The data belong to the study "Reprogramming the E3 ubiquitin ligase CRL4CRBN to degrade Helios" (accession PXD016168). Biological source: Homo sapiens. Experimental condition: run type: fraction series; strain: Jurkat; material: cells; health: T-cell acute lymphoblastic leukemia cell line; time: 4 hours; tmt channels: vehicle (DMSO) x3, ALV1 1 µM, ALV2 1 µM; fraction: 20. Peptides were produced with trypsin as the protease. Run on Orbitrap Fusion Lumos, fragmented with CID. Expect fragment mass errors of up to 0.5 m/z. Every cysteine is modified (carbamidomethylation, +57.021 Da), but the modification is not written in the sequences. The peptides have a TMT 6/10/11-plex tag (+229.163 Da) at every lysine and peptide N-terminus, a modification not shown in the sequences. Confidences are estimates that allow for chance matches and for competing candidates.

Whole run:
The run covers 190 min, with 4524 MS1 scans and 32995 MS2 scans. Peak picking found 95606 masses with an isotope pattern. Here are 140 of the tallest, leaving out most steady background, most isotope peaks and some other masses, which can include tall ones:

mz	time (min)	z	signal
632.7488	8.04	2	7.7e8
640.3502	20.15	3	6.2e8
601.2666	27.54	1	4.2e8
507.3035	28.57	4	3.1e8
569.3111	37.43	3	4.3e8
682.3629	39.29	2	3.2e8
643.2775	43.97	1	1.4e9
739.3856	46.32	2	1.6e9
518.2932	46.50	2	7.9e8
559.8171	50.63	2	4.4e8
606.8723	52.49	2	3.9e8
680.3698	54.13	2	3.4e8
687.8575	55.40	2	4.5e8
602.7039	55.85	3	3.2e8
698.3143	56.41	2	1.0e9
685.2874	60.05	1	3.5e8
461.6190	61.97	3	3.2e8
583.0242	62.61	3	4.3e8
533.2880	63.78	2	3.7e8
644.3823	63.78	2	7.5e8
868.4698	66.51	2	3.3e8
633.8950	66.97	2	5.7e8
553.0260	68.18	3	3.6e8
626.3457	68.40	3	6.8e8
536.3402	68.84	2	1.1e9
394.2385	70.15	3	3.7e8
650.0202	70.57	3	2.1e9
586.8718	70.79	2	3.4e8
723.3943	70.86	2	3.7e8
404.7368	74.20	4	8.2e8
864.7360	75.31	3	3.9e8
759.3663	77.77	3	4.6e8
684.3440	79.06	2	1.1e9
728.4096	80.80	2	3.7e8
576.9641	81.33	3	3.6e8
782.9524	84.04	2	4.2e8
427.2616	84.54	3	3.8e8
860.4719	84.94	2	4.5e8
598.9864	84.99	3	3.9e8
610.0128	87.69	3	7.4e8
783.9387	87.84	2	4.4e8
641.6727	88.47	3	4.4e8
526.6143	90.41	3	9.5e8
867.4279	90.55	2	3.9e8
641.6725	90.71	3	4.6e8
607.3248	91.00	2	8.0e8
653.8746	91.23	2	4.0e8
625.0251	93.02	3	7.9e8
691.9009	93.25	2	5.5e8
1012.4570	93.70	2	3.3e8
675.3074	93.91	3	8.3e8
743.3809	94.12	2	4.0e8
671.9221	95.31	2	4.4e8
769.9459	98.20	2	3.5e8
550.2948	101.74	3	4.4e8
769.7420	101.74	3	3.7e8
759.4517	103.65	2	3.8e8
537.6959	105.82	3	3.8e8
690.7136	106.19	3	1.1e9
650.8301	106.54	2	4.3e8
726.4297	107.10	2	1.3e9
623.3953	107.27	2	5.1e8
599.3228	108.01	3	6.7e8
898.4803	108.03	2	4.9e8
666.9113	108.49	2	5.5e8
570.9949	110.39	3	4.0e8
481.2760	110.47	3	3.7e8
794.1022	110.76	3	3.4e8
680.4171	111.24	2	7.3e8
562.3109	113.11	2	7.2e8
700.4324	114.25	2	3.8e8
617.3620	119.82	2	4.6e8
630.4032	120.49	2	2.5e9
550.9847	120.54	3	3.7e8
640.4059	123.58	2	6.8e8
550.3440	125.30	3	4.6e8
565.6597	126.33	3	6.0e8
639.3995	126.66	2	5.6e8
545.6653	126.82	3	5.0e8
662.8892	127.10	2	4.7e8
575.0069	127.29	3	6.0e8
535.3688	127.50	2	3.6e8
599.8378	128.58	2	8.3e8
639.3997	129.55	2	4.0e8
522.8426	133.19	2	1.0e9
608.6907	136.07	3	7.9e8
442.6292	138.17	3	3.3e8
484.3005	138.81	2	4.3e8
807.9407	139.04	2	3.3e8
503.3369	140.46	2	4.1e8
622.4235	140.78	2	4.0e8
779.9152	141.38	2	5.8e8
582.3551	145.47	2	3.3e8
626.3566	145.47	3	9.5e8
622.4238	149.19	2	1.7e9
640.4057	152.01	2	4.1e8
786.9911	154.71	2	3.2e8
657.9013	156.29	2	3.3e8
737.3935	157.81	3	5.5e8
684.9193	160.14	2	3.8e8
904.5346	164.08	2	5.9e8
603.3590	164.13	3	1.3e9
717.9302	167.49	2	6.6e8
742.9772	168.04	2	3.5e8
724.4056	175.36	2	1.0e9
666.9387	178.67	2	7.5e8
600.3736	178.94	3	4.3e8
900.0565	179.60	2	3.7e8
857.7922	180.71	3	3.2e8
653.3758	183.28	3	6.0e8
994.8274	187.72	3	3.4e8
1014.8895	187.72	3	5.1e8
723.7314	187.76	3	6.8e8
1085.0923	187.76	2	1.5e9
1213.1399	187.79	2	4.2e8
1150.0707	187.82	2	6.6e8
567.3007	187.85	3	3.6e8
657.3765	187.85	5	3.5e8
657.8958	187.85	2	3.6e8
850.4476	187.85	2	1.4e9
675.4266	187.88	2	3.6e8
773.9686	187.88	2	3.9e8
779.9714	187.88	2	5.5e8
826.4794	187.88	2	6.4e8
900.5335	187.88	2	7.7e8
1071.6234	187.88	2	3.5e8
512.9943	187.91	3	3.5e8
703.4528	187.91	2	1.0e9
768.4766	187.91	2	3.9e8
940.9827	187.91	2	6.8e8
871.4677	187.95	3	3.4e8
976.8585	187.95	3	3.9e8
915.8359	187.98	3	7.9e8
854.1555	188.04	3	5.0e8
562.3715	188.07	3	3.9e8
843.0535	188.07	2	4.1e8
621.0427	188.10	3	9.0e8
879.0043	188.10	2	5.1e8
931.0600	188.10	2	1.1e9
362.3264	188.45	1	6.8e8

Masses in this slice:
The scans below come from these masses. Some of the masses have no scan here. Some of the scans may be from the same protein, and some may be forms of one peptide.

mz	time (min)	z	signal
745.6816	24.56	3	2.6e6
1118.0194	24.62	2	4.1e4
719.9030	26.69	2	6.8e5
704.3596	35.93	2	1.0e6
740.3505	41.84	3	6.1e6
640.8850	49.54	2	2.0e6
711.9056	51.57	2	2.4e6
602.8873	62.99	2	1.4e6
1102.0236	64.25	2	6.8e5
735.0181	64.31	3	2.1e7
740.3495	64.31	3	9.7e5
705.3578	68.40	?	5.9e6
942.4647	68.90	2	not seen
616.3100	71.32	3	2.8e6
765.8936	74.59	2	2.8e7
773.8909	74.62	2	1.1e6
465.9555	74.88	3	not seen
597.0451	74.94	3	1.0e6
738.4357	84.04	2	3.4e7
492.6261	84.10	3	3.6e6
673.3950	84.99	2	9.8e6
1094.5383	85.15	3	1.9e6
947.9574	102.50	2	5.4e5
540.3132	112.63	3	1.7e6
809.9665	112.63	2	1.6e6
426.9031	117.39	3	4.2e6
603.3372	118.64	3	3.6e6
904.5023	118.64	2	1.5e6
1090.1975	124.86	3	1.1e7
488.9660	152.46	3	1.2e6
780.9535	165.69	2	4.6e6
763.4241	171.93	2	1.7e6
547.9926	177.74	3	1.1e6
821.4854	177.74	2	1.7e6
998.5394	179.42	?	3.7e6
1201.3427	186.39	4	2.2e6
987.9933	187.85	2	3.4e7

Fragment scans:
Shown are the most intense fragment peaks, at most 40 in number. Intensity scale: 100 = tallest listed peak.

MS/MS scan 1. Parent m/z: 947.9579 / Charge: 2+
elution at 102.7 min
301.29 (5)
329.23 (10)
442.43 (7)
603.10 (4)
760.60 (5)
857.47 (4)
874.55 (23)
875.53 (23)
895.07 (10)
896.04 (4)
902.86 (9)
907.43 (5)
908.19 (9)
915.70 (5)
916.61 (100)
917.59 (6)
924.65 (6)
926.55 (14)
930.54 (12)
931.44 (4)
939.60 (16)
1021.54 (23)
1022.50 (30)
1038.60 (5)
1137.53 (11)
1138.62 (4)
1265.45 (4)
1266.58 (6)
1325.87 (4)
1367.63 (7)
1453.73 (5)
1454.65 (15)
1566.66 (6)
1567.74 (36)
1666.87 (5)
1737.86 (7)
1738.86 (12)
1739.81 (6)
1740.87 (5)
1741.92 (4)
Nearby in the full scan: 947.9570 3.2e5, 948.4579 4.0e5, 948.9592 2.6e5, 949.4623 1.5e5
Ion assignments: {"1021.54": "y8", "1265.45": "y10", "1453.73": "y12", "1566.66": "y13", "329.23": "b1", "442.43": "b2", "874.55": "b6", "1138.62": "b8", "857.47": "b6-NH3", "301.29": "a1"}
Potential peptides:
#1 VLSTEDYTTCFSSR, 90%
From: E3 ubiquitin-protein ligase TTC3 (TTC3, P53804)

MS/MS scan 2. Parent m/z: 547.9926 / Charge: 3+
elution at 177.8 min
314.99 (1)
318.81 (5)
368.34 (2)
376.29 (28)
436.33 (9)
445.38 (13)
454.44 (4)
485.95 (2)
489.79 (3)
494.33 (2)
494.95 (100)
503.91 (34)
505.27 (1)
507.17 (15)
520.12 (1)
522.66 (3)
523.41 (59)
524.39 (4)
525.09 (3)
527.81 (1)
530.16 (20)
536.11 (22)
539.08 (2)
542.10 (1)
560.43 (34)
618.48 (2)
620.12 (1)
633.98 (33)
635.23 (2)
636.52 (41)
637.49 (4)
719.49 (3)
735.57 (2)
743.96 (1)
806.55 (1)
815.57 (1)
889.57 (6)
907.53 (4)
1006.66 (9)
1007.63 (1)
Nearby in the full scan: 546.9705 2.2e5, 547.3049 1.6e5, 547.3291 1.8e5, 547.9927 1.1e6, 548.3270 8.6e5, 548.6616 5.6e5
Ion assignments: {"376.29": "y1", "523.41": "y2", "636.52": "y3", "318.81": "y3^2+", "735.57": "y4", "719.49": "b4", "907.53": "b6", "454.44": "b6^2+", "1006.66": "b7", "503.91": "b7^2+", "560.43": "b8^2+", "633.98": "b9^2+", "618.48": "y3-H2O", "889.57": "b6-H2O", "445.38": "b6-H2O^2+", "494.95": "b7-H2O^2+", "524.39": "y2 iso1", "637.49": "y3 iso1", "1007.63": "b7 iso1"}
Potential peptides:
#1 NFEVSTVIFK, 99%
From: Retinoblastoma-like protein 1 (RBL1, P28749)

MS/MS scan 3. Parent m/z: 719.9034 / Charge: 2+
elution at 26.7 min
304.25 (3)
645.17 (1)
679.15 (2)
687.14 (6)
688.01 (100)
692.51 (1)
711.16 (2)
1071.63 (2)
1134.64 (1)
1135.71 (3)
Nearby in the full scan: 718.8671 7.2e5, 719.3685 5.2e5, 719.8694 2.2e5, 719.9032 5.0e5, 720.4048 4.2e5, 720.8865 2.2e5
Ion assignments: {"711.16": "p-H2O^2+"}
Potential peptides:
#1 EM(ox)QLTSQK, 60%
From: Citron Rho-interacting kinase (CIT, O14578), if the peptide is right

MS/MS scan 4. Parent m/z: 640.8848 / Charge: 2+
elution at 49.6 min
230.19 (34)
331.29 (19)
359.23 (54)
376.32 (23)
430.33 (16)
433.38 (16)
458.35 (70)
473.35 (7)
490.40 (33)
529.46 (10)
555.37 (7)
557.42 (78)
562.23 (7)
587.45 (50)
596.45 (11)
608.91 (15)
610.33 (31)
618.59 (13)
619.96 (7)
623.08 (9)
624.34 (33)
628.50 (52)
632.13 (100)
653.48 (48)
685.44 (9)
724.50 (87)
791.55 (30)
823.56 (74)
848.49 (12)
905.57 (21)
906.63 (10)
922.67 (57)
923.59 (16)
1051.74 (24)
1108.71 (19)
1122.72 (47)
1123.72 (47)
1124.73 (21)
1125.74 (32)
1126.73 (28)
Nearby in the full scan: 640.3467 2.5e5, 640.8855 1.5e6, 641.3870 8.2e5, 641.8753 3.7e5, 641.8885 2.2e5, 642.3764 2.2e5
Ion assignments: {"376.32": "y1", "490.40": "y2", "653.48": "y3", "724.50": "y4", "823.56": "y5", "922.67": "y6", "359.23": "b1", "458.35": "b2", "557.42": "b3", "628.50": "b4", "791.55": "b5", "905.57": "b6", "473.35": "y2-NH3", "331.29": "a1", "430.33": "a2", "529.46": "a3", "632.13": "p-H2O^2+", "906.63": "b6 iso1", "923.59": "y6 iso1"}
Potential peptides:
#1 EVVAYNK, 99%
From: Retinoblastoma-like protein 1 (RBL1, P28749)

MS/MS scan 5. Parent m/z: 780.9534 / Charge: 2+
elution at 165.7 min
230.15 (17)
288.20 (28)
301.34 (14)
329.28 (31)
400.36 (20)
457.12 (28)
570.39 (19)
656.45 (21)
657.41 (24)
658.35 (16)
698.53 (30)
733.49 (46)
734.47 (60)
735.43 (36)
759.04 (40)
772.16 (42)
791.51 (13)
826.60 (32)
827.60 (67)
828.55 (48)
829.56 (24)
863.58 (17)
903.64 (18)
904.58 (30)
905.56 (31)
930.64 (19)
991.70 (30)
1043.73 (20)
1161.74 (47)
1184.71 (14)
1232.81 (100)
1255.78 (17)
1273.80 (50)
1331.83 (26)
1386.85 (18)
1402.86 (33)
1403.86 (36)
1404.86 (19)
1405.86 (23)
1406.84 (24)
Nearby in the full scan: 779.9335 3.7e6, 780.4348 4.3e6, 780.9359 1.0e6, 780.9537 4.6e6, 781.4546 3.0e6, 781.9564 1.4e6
Ion assignments: {"288.20": "y2", "863.58": "y7", "991.70": "y8", "1161.74": "y10", "1232.81": "y11", "329.28": "b1", "400.36": "b2", "570.39": "b4", "698.53": "b5", "930.64": "b7", "1043.73": "b8", "1273.80": "b10", "1386.85": "b11", "1255.78": "b10-H2O", "301.34": "a1", "772.16": "p-H2O^2+"}
Potential peptides:
#1 VAGLQMTLTELR, 99%
From: Lysine-specific demethylase 5C (KDM5C, P41229)

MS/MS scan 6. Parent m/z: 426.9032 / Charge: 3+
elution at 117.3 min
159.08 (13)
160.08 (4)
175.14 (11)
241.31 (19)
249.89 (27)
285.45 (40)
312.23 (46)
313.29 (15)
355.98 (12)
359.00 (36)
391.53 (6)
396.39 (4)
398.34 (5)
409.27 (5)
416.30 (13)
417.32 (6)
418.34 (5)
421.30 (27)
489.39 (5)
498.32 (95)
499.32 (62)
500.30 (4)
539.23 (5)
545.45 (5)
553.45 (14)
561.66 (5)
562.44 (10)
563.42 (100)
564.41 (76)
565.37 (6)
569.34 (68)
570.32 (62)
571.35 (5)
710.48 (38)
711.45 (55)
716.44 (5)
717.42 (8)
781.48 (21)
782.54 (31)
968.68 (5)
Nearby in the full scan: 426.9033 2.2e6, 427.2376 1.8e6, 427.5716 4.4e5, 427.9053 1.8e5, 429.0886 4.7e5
Ion assignments: {"175.14": "y1", "312.23": "y2", "498.32": "y3", "249.89": "y3^2+", "569.34": "y4", "285.45": "y4^2+", "716.44": "y5", "359.00": "y5^2+", "416.30": "b2", "563.42": "b3", "710.48": "b4", "355.98": "b4^2+", "781.48": "b5", "391.53": "b5^2+", "398.34": "b2-H2O", "545.45": "b3-H2O", "421.30": "p-H2O^3+", "159.08": "immonium W"}
Potential peptides:
#1 VSFFAWHR, 99%
From: C-type lectin domain family 11 member A (CLEC11A, Q9Y240)

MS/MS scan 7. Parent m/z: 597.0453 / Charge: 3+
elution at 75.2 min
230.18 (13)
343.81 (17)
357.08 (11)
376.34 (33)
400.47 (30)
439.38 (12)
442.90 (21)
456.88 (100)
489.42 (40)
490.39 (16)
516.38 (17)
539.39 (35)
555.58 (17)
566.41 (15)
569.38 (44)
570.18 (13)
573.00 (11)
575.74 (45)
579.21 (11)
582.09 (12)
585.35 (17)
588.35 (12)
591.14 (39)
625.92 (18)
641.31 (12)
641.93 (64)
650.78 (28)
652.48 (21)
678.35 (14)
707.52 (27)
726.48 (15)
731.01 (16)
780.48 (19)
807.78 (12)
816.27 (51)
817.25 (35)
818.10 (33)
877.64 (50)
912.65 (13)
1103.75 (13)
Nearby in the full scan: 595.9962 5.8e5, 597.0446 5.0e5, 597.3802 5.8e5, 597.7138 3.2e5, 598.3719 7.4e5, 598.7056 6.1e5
Ion assignments: {"376.34": "y1", "539.39": "y2", "652.48": "y3", "780.48": "y4", "877.64": "y5", "439.38": "y5^2+", "1103.75": "y7", "731.01": "y8^2+", "343.81": "b2^2+", "912.65": "b4", "456.88": "b4^2+", "569.38": "b6^2+", "625.92": "b7^2+", "707.52": "b8^2+", "591.14": "p-H2O^3+"}
Potential peptides:
#1 VKPEPQIYK, 99%
From: Bifunctional epoxide hydrolase 2 (EPHX2, P34913)

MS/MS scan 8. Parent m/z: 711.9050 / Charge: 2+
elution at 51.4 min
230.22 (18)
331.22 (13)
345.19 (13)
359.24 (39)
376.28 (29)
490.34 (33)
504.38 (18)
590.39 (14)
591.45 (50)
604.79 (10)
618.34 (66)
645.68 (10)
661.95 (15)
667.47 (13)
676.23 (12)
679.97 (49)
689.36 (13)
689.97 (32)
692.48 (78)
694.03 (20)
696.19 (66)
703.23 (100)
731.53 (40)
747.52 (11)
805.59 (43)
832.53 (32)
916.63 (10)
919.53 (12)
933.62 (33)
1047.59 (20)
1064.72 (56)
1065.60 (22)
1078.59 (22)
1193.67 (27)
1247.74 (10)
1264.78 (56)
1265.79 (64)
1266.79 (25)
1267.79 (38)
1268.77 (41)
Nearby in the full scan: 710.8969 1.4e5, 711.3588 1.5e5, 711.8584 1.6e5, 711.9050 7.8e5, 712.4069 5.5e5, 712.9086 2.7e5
Ion assignments: {"376.28": "y1", "504.38": "y2", "591.45": "y3", "692.48": "y4", "805.59": "y5", "933.62": "y6", "1064.72": "y7", "359.24": "b1", "490.34": "b2", "618.34": "b3", "731.53": "b4", "832.53": "b5", "919.53": "b6", "1047.59": "b7", "916.63": "y6-NH3", "331.22": "a1", "590.39": "a3", "703.23": "p-H2O^2+", "1065.60": "y7 iso1"}
Potential peptides:
#1 EMQLTSQK, 99%
From: Citron Rho-interacting kinase (CIT, O14578)

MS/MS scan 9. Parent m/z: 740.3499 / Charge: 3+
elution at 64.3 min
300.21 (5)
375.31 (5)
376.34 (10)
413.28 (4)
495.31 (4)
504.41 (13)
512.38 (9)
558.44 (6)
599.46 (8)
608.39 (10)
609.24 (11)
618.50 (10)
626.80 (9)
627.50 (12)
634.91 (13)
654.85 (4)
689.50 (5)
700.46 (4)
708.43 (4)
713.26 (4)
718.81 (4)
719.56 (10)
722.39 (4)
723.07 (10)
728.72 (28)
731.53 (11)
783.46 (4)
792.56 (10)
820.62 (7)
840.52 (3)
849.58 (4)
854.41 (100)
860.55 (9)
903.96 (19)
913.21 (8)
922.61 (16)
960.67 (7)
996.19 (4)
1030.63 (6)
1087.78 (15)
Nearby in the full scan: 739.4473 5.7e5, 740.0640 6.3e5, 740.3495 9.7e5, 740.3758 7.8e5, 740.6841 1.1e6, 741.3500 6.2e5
Ion assignments: {"376.34": "y1", "504.41": "y2", "618.50": "y3", "719.56": "y4", "820.62": "y5", "558.44": "b4", "689.50": "b5", "626.80": "b9^2+", "700.46": "b10^2+", "922.61": "b14^2+", "792.56": "b12-H2O^2+"}
Potential peptides:
#1 SGAIMCENCM(ox)TTNQK, 85%
From: Transcriptional repressor p66-alpha (GATAD2A, Q86YP4)

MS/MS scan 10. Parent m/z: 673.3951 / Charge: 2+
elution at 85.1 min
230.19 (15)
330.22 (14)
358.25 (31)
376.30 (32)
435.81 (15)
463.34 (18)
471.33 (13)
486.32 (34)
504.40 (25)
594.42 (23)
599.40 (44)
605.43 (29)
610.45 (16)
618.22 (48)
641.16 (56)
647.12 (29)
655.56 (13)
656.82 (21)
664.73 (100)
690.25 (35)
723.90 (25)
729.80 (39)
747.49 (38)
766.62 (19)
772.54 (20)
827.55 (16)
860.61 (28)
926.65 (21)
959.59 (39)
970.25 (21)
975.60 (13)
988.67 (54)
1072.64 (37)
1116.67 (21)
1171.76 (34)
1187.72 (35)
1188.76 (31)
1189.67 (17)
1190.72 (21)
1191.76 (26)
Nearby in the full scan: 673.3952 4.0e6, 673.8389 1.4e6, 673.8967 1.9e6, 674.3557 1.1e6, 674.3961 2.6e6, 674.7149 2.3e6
Ion assignments: {"747.49": "y7", "860.61": "y8", "988.67": "y9", "358.25": "b1", "486.32": "b2", "599.40": "b3", "959.59": "b7", "1072.64": "b8", "1171.76": "b9", "330.22": "a1", "664.73": "p-H2O^2+"}
Potential peptides:
#1 QQIAMSAIVR, 99%
From: Citron Rho-interacting kinase (CIT, O14578)

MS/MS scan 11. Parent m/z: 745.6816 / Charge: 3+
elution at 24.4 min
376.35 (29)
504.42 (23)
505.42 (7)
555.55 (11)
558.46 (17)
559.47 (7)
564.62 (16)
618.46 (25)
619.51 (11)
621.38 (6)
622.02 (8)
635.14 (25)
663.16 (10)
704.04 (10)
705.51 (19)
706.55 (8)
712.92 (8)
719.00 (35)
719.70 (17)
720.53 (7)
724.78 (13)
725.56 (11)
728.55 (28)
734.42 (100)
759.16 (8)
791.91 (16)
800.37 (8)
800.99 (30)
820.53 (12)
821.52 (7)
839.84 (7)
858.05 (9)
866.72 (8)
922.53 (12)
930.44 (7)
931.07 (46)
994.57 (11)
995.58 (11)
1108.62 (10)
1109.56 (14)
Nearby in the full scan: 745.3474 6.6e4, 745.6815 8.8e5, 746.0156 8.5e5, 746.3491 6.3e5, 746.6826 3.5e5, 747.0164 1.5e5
Against scan 9, the neutral mass is about 16.00 Da heavier. Recurring here: that scan's b4, y1, y2, y3 and y5. Moved by the same mass, divided by the ion's charge: that scan's b5 to 705.51, b9^2+ to 635.14, b14^2+ to 930.44.
Ion assignments: {"376.35": "y1", "504.42": "y2", "618.46": "y3", "820.53": "y5", "564.62": "y7^2+", "621.38": "y8^2+", "839.84": "y11^2+", "558.46": "b4", "705.51": "b5", "994.57": "b7", "1108.62": "b8", "635.14": "b9^2+", "759.16": "b11^2+", "866.72": "b13^2+", "930.44": "b14^2+", "1109.56": "y7-H2O", "800.37": "b12-H2O^2+", "505.42": "y2 iso1", "559.47": "b4 iso1", "619.51": "y3 iso1", "706.55": "b5 iso1", "821.52": "y5 iso1"}
Potential peptides:
#1 SGAIM(ox)CENCM(ox)TTNQK, 99%
From: Transcriptional repressor p66-alpha (GATAD2A, Q86YP4)

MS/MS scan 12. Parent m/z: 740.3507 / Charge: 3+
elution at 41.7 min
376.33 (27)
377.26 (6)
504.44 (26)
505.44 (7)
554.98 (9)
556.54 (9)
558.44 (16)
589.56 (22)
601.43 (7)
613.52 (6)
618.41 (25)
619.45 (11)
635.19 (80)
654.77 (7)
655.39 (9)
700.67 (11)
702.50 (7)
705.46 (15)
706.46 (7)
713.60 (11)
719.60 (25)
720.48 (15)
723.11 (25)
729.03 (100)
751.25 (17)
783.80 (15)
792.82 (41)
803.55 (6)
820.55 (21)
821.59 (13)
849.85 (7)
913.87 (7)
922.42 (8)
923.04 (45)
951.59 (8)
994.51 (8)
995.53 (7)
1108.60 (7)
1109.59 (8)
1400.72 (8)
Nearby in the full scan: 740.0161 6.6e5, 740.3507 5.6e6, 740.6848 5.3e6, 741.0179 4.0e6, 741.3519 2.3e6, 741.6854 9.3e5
Same precursor as scan 9, but 23 min earlier. A modification may sit on another residue here, which would move the fragments between the two sites. Shared peaks include that scan's b4, b10^2+, b14^2+, y1, y2, y3, y4 and y5.
Ion assignments: {"376.33": "y1", "504.44": "y2", "618.41": "y3", "719.60": "y4", "820.55": "y5", "951.59": "y6", "556.54": "y7^2+", "613.52": "y8^2+", "558.44": "b4", "705.46": "b5", "994.51": "b7", "1108.60": "b8", "554.98": "b8^2+", "635.19": "b9^2+", "700.67": "b10^2+", "751.25": "b11^2+", "922.42": "b14^2+", "601.43": "y3-NH3", "702.50": "y4-NH3", "803.55": "y5-NH3", "792.82": "b12-H2O^2+", "377.26": "y1 iso1", "505.44": "y2 iso1", "619.45": "y3 iso1", "706.46": "b5 iso1", "720.48": "y4 iso1", "821.59": "y5 iso1"}
Potential peptides:
#1 SGAIM(ox)CENCMTTNQK, 99%
From: Transcriptional repressor p66-alpha (GATAD2A, Q86YP4)

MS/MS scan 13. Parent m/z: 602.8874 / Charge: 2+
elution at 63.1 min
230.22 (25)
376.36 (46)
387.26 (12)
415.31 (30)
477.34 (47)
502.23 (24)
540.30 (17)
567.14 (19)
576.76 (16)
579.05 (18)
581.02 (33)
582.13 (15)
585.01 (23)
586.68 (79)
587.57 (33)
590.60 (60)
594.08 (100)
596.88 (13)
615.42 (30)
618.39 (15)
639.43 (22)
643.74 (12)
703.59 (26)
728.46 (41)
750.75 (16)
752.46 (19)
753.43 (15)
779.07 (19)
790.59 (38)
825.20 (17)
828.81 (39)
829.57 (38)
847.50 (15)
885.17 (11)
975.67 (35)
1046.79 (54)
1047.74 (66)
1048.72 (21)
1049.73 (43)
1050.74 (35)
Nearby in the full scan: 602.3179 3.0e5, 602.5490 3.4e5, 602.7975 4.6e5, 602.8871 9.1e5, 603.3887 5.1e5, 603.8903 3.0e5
Ion assignments: {"376.36": "y1", "477.34": "y2", "590.60": "y3", "703.59": "y4", "790.59": "y5", "415.31": "b2", "502.23": "b3", "615.42": "b4", "728.46": "b5", "387.26": "a2", "594.08": "p-H2O^2+"}
Potential peptides:
#1 GQSLLTK, 99%
From: TATA box-binding protein-associated factor RNA polymerase I subunit B (TAF1B, Q53T94)

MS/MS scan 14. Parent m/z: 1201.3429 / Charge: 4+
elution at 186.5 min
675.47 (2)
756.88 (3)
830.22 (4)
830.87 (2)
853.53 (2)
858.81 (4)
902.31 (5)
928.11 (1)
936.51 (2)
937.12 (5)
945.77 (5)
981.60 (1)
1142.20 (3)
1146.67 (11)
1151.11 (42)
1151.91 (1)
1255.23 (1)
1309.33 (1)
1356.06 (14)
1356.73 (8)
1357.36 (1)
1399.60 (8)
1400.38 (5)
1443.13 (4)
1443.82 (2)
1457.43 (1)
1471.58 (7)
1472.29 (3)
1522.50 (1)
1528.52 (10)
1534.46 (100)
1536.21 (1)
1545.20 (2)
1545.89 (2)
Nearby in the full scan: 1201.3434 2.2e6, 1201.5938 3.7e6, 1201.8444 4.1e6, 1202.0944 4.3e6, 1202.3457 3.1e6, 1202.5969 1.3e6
Ion assignments: nothing assigned
Potential peptides: unidentified

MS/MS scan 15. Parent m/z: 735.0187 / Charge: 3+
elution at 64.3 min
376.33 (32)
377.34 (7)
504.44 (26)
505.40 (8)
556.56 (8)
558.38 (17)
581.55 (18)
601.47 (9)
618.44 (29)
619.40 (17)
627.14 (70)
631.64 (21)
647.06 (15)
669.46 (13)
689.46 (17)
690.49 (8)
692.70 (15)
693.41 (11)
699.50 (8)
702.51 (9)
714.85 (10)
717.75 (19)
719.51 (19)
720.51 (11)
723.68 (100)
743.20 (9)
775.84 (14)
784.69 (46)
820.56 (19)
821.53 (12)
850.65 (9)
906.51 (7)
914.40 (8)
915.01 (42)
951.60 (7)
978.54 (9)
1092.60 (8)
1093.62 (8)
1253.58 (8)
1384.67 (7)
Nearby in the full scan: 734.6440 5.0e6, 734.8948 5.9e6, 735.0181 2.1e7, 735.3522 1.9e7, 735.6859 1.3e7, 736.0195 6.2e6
Relative to scan 9, the neutral mass is about 15.99 Da lighter. Shared peaks include scan 9's b4, b5, b9^2+, y1, y2, y3, y4 and y5. Shifted by that mass, divided by the ion's charge: that scan's b10^2+ to 692.70, b14^2+ to 914.40.
Ion assignments: {"376.33": "y1", "504.44": "y2", "618.44": "y3", "719.51": "y4", "820.56": "y5", "951.60": "y6", "556.56": "y7^2+", "558.38": "b4", "689.46": "b5", "978.54": "b7", "1092.60": "b8", "627.14": "b9^2+", "692.70": "b10^2+", "743.20": "b11^2+", "850.65": "b13^2+", "914.40": "b14^2+", "601.47": "y3-NH3", "702.51": "y4-NH3", "906.51": "y13-H2O^2+", "784.69": "b12-H2O^2+", "377.34": "y1 iso1", "505.40": "y2 iso1", "690.49": "b5 iso1", "720.51": "y4 iso1"}
Potential peptides:
#1 SGAIMCENCMTTNQK, 99%
From: Transcriptional repressor p66-alpha (GATAD2A, Q86YP4)

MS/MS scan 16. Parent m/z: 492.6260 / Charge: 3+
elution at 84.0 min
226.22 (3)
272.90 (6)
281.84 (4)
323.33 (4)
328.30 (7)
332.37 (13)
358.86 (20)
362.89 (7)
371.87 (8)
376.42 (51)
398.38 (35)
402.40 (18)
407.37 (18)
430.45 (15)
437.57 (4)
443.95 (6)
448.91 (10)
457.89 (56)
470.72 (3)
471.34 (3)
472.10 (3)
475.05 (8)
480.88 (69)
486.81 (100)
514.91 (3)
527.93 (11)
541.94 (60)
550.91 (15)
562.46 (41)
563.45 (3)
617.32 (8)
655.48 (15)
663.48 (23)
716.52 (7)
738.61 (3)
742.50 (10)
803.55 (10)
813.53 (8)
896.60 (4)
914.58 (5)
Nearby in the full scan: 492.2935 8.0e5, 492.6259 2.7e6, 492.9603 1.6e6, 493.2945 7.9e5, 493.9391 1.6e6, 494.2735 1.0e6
Ion assignments: {"376.42": "y1", "562.46": "y2", "281.84": "y2^2+", "663.48": "y3", "332.37": "y3^2+", "430.45": "b2", "655.48": "b4", "328.30": "b4^2+", "742.50": "b5", "371.87": "b5^2+", "813.53": "b6", "407.37": "b6^2+", "914.58": "b7", "457.89": "b7^2+", "550.91": "b8^2+", "716.52": "y4-H2O", "358.86": "y4-H2O^2+", "803.55": "y5-H2O", "514.91": "y7-H2O^2+", "362.89": "b5-H2O^2+", "398.38": "b6-H2O^2+", "896.60": "b7-H2O", "448.91": "b7-H2O^2+", "541.94": "b8-H2O^2+", "402.40": "a2", "486.81": "p-H2O^3+", "563.45": "y2 iso1"}
Potential peptides:
#1 SIPQSATWK, 99%
From: Transcriptional repressor p66-alpha (GATAD2A, Q86YP4)

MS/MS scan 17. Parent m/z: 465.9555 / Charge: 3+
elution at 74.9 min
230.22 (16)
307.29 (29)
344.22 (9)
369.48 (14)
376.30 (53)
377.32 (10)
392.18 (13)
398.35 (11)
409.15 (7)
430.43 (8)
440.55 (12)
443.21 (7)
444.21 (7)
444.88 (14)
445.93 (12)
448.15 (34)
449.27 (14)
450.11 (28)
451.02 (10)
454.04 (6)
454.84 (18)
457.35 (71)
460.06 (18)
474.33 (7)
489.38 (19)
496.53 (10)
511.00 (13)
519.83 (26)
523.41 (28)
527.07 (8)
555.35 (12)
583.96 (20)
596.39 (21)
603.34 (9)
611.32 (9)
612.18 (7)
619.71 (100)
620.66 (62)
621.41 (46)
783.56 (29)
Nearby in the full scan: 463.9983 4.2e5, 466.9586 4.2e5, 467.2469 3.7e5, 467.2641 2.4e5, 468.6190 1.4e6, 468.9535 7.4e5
Ion assignments: {"376.30": "y1", "523.41": "y2", "783.56": "y4", "392.18": "y4^2+", "527.07": "y6^2+", "344.22": "b1", "457.35": "b2", "307.29": "b3^2+", "511.00": "b6^2+", "596.39": "b3-NH3", "460.06": "p-H2O^3+", "377.32": "y1 iso1"}
Potential peptides:
#1 NLRPYFK, 98%
From: BBSome complex member BBS1 (BBS1, Q8NFJ9)

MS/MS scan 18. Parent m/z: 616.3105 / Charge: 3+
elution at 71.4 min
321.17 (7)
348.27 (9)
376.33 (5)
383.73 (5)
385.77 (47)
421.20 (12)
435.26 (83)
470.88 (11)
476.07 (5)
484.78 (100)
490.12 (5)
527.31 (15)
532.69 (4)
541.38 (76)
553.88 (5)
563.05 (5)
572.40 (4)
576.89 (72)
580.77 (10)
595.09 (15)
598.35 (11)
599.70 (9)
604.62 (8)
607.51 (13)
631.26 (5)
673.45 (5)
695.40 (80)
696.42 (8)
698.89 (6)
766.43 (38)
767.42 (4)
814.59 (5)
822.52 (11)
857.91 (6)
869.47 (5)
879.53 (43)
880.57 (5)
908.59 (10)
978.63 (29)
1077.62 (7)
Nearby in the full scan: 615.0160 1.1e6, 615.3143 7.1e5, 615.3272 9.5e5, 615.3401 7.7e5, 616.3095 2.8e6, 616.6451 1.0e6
Ion assignments: {"598.35": "y4", "695.40": "y5", "348.27": "y5^2+", "766.43": "y6", "383.73": "y6^2+", "879.53": "y7", "978.63": "y8", "490.12": "y8^2+", "1077.62": "y9", "527.31": "b2", "321.17": "b3^2+", "385.77": "b4^2+", "869.47": "b5", "435.26": "b5^2+", "484.78": "b6^2+", "541.38": "b7^2+", "576.89": "b8^2+", "698.89": "b10^2+", "595.09": "y10-H2O^2+", "696.42": "y5 iso1", "767.42": "y6 iso1", "880.57": "y7 iso1"}
Potential peptides:
#1 CHNEVVLAPM(ox)FER, 99%
From: LIM domain kinase 2 (LIMK2, P53671)

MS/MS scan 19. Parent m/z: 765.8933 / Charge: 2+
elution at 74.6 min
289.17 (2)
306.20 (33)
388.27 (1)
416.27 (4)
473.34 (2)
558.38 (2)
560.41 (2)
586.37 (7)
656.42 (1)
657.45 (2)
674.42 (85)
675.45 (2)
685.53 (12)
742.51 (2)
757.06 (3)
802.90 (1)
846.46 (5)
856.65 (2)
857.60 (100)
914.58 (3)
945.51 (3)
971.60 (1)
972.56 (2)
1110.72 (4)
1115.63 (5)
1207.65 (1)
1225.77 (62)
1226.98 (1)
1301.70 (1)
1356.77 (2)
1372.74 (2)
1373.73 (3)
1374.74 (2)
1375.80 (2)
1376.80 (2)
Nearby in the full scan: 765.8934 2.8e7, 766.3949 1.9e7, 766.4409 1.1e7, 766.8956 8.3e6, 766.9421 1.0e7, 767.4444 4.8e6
Ion assignments: {"306.20": "y2", "674.42": "y6", "846.46": "y8", "945.51": "y9", "1115.63": "y11", "416.27": "b2", "473.34": "b3", "586.37": "b4", "685.53": "b5", "742.51": "b6", "857.60": "b7", "914.58": "b8", "1110.72": "b10", "1225.77": "b11", "1356.77": "b12", "656.42": "y6-H2O", "1207.65": "b11-H2O", "757.06": "p-H2O^2+", "675.45": "y6 iso1"}
Potential peptides:
#1 GEGLVGDGPVDMR, 99%
From: Transcriptional repressor p66-alpha (GATAD2A, Q86YP4)

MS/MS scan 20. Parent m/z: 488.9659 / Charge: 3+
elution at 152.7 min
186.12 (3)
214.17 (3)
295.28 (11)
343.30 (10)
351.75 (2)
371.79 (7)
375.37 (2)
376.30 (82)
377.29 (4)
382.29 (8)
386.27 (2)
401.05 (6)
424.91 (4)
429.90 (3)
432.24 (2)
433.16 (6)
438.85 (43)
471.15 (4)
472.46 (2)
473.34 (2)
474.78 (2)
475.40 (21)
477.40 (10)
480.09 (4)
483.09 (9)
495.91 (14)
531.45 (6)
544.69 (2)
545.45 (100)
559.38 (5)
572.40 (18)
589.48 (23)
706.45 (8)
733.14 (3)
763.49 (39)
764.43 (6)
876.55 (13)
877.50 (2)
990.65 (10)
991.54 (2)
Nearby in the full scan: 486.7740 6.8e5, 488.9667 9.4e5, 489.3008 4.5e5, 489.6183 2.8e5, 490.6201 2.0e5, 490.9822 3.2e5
Ion assignments: {"376.30": "y1", "475.40": "y2", "589.48": "y3", "295.28": "y3^2+", "351.75": "y4^2+", "559.38": "b3", "706.45": "b4", "763.49": "b5", "382.29": "b5^2+", "876.55": "b6", "438.85": "b6^2+", "990.65": "b7", "495.91": "b7^2+", "545.45": "b8^2+", "572.40": "y3-NH3", "429.90": "b6-H2O^2+", "531.45": "a3", "483.09": "p-H2O^3+", "377.29": "y1 iso1", "764.43": "b5 iso1", "877.50": "b6 iso1", "991.54": "b7 iso1"}
Potential peptides:
#1 TLDFGLNVK, 99%
From: LIM domain kinase 2 (LIMK2, P53671)

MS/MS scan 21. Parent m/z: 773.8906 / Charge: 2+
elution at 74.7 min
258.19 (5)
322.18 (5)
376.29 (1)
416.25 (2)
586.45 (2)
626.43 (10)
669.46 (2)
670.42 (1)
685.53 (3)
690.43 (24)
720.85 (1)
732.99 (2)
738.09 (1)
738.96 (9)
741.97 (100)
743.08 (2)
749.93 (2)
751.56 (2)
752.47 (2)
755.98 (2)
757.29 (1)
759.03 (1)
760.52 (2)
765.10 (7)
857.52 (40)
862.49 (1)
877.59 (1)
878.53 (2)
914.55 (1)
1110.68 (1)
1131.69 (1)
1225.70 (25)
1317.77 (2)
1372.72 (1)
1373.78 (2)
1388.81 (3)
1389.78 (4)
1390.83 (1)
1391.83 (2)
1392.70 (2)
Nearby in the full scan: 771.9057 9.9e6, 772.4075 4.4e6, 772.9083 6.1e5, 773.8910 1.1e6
Against scan 19, the neutral mass is about 15.99 Da heavier. The peaks in common include scan 19's b2, b4, b5, b7, b8, b10 and b11. Moved by the same mass: that scan's b12 to 1372.72, y2 to 322.18, y6 to 690.43.
Ion assignments: {"322.18": "y2", "690.43": "y6", "416.25": "b2", "586.45": "b4", "685.53": "b5", "857.52": "b7", "914.55": "b8", "1110.68": "b10", "1225.70": "b11", "1372.72": "b12", "765.10": "p-H2O^2+"}
Potential peptides:
#1 GEGLVGDGPVDM(ox)R, 99%
From: Transcriptional repressor p66-alpha (GATAD2A, Q86YP4)

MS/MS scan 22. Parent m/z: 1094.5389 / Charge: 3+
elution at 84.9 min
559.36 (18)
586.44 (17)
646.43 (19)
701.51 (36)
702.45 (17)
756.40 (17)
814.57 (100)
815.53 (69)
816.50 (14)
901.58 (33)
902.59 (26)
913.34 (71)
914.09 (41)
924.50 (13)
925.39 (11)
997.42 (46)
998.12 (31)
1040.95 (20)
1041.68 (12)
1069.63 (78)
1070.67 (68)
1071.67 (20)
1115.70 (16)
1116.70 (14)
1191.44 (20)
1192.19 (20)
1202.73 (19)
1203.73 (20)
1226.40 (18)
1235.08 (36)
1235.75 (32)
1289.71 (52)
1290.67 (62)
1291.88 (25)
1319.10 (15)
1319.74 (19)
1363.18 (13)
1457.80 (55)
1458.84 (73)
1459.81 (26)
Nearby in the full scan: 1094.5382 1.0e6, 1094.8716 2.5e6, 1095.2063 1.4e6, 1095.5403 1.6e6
Ion assignments: {"559.36": "y5", "646.43": "y6", "814.57": "y8", "901.58": "y9", "1069.63": "y11", "913.34": "y18^2+", "997.42": "y20^2+", "1040.95": "y21^2+", "586.44": "b4", "701.51": "b5", "1115.70": "b9", "1202.73": "b10", "1289.71": "b11", "1457.80": "b13", "1191.44": "b22^2+", "1235.08": "b23^2+", "1319.10": "b25^2+", "702.45": "b5 iso1", "1116.70": "b9 iso1"}
Potential peptides:
#1 ASVVDPSTESSPAPQEGSEQPASPASPLSSR, 90%
From: TBC1 domain family member 9B (TBC1D9B, Q66K14)

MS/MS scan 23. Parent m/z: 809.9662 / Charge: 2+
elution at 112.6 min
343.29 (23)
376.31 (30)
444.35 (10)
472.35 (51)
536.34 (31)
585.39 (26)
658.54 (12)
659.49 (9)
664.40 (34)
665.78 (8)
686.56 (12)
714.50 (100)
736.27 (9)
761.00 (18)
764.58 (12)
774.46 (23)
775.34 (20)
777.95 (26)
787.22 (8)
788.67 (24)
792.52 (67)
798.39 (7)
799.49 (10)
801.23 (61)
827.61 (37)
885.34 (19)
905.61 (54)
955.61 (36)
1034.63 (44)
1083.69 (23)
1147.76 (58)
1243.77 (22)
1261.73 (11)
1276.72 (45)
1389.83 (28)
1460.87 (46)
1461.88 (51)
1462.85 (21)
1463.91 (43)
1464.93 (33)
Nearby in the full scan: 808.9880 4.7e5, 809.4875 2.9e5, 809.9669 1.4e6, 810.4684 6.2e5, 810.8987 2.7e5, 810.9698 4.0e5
Ion assignments: {"376.31": "y1", "536.34": "y2", "664.40": "y3", "792.52": "y4", "905.61": "y5", "1034.63": "y6", "1147.76": "y7", "1276.72": "y8", "343.29": "b1", "472.35": "b2", "585.39": "b3", "714.50": "b4", "827.61": "b5", "955.61": "b6", "1083.69": "b7", "1243.77": "b8", "774.46": "y4-H2O", "444.35": "a2", "801.23": "p-H2O^2+"}
Potential peptides:
#1 LELEIQQCK, 99%
From: Afadin- and alpha-actinin-binding protein (SSX2IP, Q9Y2D8)

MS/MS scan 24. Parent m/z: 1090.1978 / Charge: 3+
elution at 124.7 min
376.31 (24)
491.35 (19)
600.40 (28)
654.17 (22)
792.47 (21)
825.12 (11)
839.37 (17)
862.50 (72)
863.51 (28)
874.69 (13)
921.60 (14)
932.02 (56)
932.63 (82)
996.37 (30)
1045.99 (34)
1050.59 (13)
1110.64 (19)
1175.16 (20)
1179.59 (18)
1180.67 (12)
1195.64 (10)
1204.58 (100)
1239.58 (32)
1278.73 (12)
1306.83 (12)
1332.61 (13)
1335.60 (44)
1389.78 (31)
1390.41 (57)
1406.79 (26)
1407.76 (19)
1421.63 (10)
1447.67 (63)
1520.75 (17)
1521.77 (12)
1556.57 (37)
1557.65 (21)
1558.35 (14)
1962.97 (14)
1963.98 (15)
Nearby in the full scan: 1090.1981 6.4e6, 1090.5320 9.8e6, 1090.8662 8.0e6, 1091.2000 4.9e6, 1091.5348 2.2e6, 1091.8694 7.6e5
Ion assignments: {"376.31": "y1", "491.35": "y2", "792.47": "y5", "921.60": "y6", "1050.59": "y7", "1179.59": "y8", "1278.73": "y9", "1406.79": "y10", "1962.97": "y15", "1204.58": "y17^2+", "1335.60": "y19^2+", "1421.63": "y21^2+", "600.40": "b4", "862.50": "b6", "1306.83": "b8", "654.17": "b8^2+", "839.37": "b11^2+", "874.69": "b12^2+", "932.02": "b13^2+", "996.37": "b14^2+", "1045.99": "b15^2+", "1239.58": "b18^2+", "1332.61": "b20^2+", "1389.78": "b21^2+", "863.51": "b6 iso1", "1180.67": "y8 iso1", "1407.76": "y10 iso1", "1963.98": "y15 iso1"}
Potential peptides:
#1 PTGDFDSKPSWADQVEEEGEDDK, 99%
From: Eukaryotic translation initiation factor 3 subunit G (EIF3G, O75821)

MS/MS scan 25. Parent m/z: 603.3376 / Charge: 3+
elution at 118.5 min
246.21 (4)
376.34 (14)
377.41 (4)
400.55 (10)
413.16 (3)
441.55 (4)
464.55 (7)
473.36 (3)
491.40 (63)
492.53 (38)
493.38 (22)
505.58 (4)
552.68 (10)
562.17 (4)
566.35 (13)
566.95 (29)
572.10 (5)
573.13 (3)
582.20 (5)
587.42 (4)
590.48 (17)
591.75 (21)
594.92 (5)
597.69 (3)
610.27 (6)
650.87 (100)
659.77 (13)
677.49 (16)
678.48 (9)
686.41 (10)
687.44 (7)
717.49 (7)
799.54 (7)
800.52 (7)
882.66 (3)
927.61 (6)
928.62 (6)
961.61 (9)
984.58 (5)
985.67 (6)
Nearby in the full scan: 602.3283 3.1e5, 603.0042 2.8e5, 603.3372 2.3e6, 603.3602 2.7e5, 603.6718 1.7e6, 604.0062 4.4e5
Ion assignments: {"376.34": "y1", "491.40": "y2", "246.21": "y2^2+", "590.48": "y3", "677.49": "y4", "441.55": "y6^2+", "505.58": "y7^2+", "562.17": "y8^2+", "587.42": "b3", "686.41": "b4", "799.54": "b5", "400.55": "b5^2+", "927.61": "b6", "464.55": "b6^2+", "984.58": "b7", "566.35": "b8^2+", "659.77": "b10^2+", "473.36": "y2-H2O", "377.41": "y1 iso1", "678.48": "y4 iso1"}
Potential peptides:
#1 NDQVLQGFSVDK, 99%
From: E3 ubiquitin-protein ligase UBR3 (UBR3, Q6ZT12)

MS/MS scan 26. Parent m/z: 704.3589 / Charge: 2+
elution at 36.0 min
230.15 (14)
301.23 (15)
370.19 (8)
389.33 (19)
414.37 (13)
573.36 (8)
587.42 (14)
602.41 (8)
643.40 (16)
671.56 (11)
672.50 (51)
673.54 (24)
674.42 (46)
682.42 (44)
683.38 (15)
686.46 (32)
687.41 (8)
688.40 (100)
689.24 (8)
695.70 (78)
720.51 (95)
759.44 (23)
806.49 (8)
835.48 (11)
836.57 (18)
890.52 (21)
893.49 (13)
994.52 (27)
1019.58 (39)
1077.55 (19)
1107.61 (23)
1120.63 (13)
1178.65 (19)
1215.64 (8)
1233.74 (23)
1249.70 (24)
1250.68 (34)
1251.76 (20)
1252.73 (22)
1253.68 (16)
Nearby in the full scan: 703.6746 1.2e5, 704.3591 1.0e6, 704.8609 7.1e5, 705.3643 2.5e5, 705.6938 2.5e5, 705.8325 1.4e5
Ion assignments: {"389.33": "y3", "720.51": "y6", "835.48": "y7", "1077.55": "y9", "573.36": "b3", "688.40": "b4", "759.44": "b5", "890.52": "b6", "1019.58": "b7", "1120.63": "b8", "1233.74": "b9", "1215.64": "b9-H2O", "695.70": "p-H2O^2+", "689.24": "b4 iso1"}
Potential peptides:
#1 TNQDAMETLR, 99%
From: Partitioning defective 3 homolog (PARD3, Q8TEW0)

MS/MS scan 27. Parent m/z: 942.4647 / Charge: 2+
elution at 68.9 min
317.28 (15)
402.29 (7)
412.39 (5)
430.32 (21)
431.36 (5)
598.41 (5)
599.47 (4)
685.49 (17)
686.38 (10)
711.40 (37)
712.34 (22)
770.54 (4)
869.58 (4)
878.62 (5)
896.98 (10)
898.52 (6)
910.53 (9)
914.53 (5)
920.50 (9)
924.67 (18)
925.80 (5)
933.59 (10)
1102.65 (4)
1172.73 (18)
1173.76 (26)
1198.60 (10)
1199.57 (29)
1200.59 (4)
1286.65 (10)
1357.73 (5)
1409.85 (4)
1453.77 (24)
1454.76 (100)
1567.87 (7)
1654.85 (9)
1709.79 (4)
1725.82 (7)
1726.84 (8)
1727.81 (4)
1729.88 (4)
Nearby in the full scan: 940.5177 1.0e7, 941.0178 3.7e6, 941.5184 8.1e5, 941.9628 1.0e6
Ion assignments: {"711.40": "y5", "1198.60": "y10", "1453.77": "y13", "317.28": "b1", "430.32": "b2", "598.41": "b4", "685.49": "b5", "869.58": "b7", "1172.73": "b10", "412.39": "b2-H2O", "402.29": "a2", "431.36": "b2 iso1", "686.38": "b5 iso1", "712.34": "y5 iso1"}
Potential peptides:
#1 SLPASPSTSDFCQTR at M+1, 45%
#2 SLPASPSTSDFCQ(deam)TR, 40%
From: Afadin- and alpha-actinin-binding protein (SSX2IP, Q9Y2D8)

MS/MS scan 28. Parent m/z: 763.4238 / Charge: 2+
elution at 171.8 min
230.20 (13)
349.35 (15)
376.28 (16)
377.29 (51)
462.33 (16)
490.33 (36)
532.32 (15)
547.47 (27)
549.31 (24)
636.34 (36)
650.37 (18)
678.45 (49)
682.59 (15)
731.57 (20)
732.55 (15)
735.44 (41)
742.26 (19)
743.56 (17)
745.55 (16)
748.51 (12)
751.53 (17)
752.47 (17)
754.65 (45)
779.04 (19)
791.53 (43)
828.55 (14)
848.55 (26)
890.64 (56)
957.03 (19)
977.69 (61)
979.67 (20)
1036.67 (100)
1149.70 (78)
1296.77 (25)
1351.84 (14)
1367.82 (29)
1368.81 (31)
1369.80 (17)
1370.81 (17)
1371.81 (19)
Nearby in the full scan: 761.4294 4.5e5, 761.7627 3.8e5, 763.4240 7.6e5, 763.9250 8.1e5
Ion assignments: {"549.31": "y4", "636.34": "y5", "735.44": "y6", "848.55": "y7", "979.67": "y8", "1036.67": "y9", "1149.70": "y10", "377.29": "b1", "547.47": "b3", "678.45": "b4", "791.53": "b5", "890.64": "b6", "977.69": "b7", "1351.84": "b10", "532.32": "y4-NH3", "349.35": "a1", "462.33": "a2", "650.37": "a4", "490.33": "b2 or y8^2+", "754.65": "p-H2O^2+"}
Potential peptides:
#1 FIGMIVSPYNR, 99%
From: Deubiquitinase MYSM1 (MYSM1, Q5VVJ2)

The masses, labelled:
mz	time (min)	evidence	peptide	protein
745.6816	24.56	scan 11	SGAIM(ox)CENCM(ox)TTNQK	GATAD2A
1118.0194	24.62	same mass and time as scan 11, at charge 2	SGAIM(ox)CENCM(ox)TTNQK	GATAD2A
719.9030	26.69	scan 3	EM(ox)QLTSQK (uncertain)	CIT, if the peptide is right
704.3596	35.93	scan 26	TNQDAMETLR	PARD3
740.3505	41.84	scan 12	SGAIM(ox)CENCMTTNQK	GATAD2A
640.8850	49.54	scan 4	EVVAYNK	RBL1
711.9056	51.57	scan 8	EMQLTSQK	CIT
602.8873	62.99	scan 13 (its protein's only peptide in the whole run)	GQSLLTK	TAF1B (rests on one peptide)
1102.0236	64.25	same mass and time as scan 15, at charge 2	SGAIMCENCMTTNQK	GATAD2A
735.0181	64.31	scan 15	SGAIMCENCMTTNQK	GATAD2A
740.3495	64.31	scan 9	SGAIMCENCM(ox)TTNQK	GATAD2A
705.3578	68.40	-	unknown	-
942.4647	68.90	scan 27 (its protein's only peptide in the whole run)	SLPASPSTSDFCQTR at M+1 (uncertain)	SSX2IP (rests on one peptide)
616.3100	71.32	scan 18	CHNEVVLAPM(ox)FER	LIMK2
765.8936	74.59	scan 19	GEGLVGDGPVDMR	GATAD2A
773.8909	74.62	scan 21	GEGLVGDGPVDM(ox)R	GATAD2A
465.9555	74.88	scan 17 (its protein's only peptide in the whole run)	NLRPYFK	BBS1 (rests on one peptide)
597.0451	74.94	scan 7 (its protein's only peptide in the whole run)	VKPEPQIYK	EPHX2 (rests on one peptide)
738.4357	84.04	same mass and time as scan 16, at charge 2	SIPQSATWK	GATAD2A
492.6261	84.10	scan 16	SIPQSATWK	GATAD2A
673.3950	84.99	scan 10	QQIAMSAIVR	CIT
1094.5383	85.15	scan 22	ASVVDPSTESSPAPQEGSEQPASPASPLSSR	TBC1D9B
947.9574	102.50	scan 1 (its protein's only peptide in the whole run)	VLSTEDYTTCFSSR	TTC3 (rests on one peptide)
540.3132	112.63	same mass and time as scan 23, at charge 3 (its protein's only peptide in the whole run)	LELEIQQCK	SSX2IP (rests on one peptide)
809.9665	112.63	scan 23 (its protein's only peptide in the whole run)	LELEIQQCK	SSX2IP (rests on one peptide)
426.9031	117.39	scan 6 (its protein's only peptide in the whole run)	VSFFAWHR	CLEC11A (rests on one peptide)
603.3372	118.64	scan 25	NDQVLQGFSVDK	UBR3
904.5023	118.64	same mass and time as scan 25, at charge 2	NDQVLQGFSVDK	UBR3
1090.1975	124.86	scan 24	PTGDFDSKPSWADQVEEEGEDDK	EIF3G
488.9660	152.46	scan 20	TLDFGLNVK	LIMK2
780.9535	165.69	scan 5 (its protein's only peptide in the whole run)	VAGLQMTLTELR	KDM5C (rests on one peptide)
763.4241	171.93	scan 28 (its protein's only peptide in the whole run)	FIGMIVSPYNR	MYSM1 (rests on one peptide)
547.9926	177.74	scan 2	NFEVSTVIFK	RBL1
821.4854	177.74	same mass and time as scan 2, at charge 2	NFEVSTVIFK	RBL1
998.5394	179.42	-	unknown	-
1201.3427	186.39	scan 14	unknown	-
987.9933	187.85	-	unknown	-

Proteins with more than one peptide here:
- Scans 2 and 4: 2 peptides of Retinoblastoma-like protein 1 (RBL1, P28749). These scans cover residues 128-137 and 890-896 of its 1068 residues.
- Scans 8 and 10: 2 peptides of Citron Rho-interacting kinase (CIT, O14578). These scans cover residues 1002-1009 and 1312-1321 of its 2027 residues. Scan 3 may belong here too.
- Scans 9, 11, 12, 15, 16, 19 and 21: 3 peptides of Transcriptional repressor p66-alpha (GATAD2A, Q86YP4). These scans cover residues 74-86, 433-447 and 625-633 of its 633 residues.
- Scans 18 and 20: 2 peptides of LIM domain kinase 2 (LIMK2, P53671). These scans cover residues 124-136 and 553-561 of its 638 residues.
- Scans 23 and 27: 2 peptides of Afadin- and alpha-actinin-binding protein (SSX2IP, Q9Y2D8). These scans cover residues 386-394 and 536-550 of its 614 residues.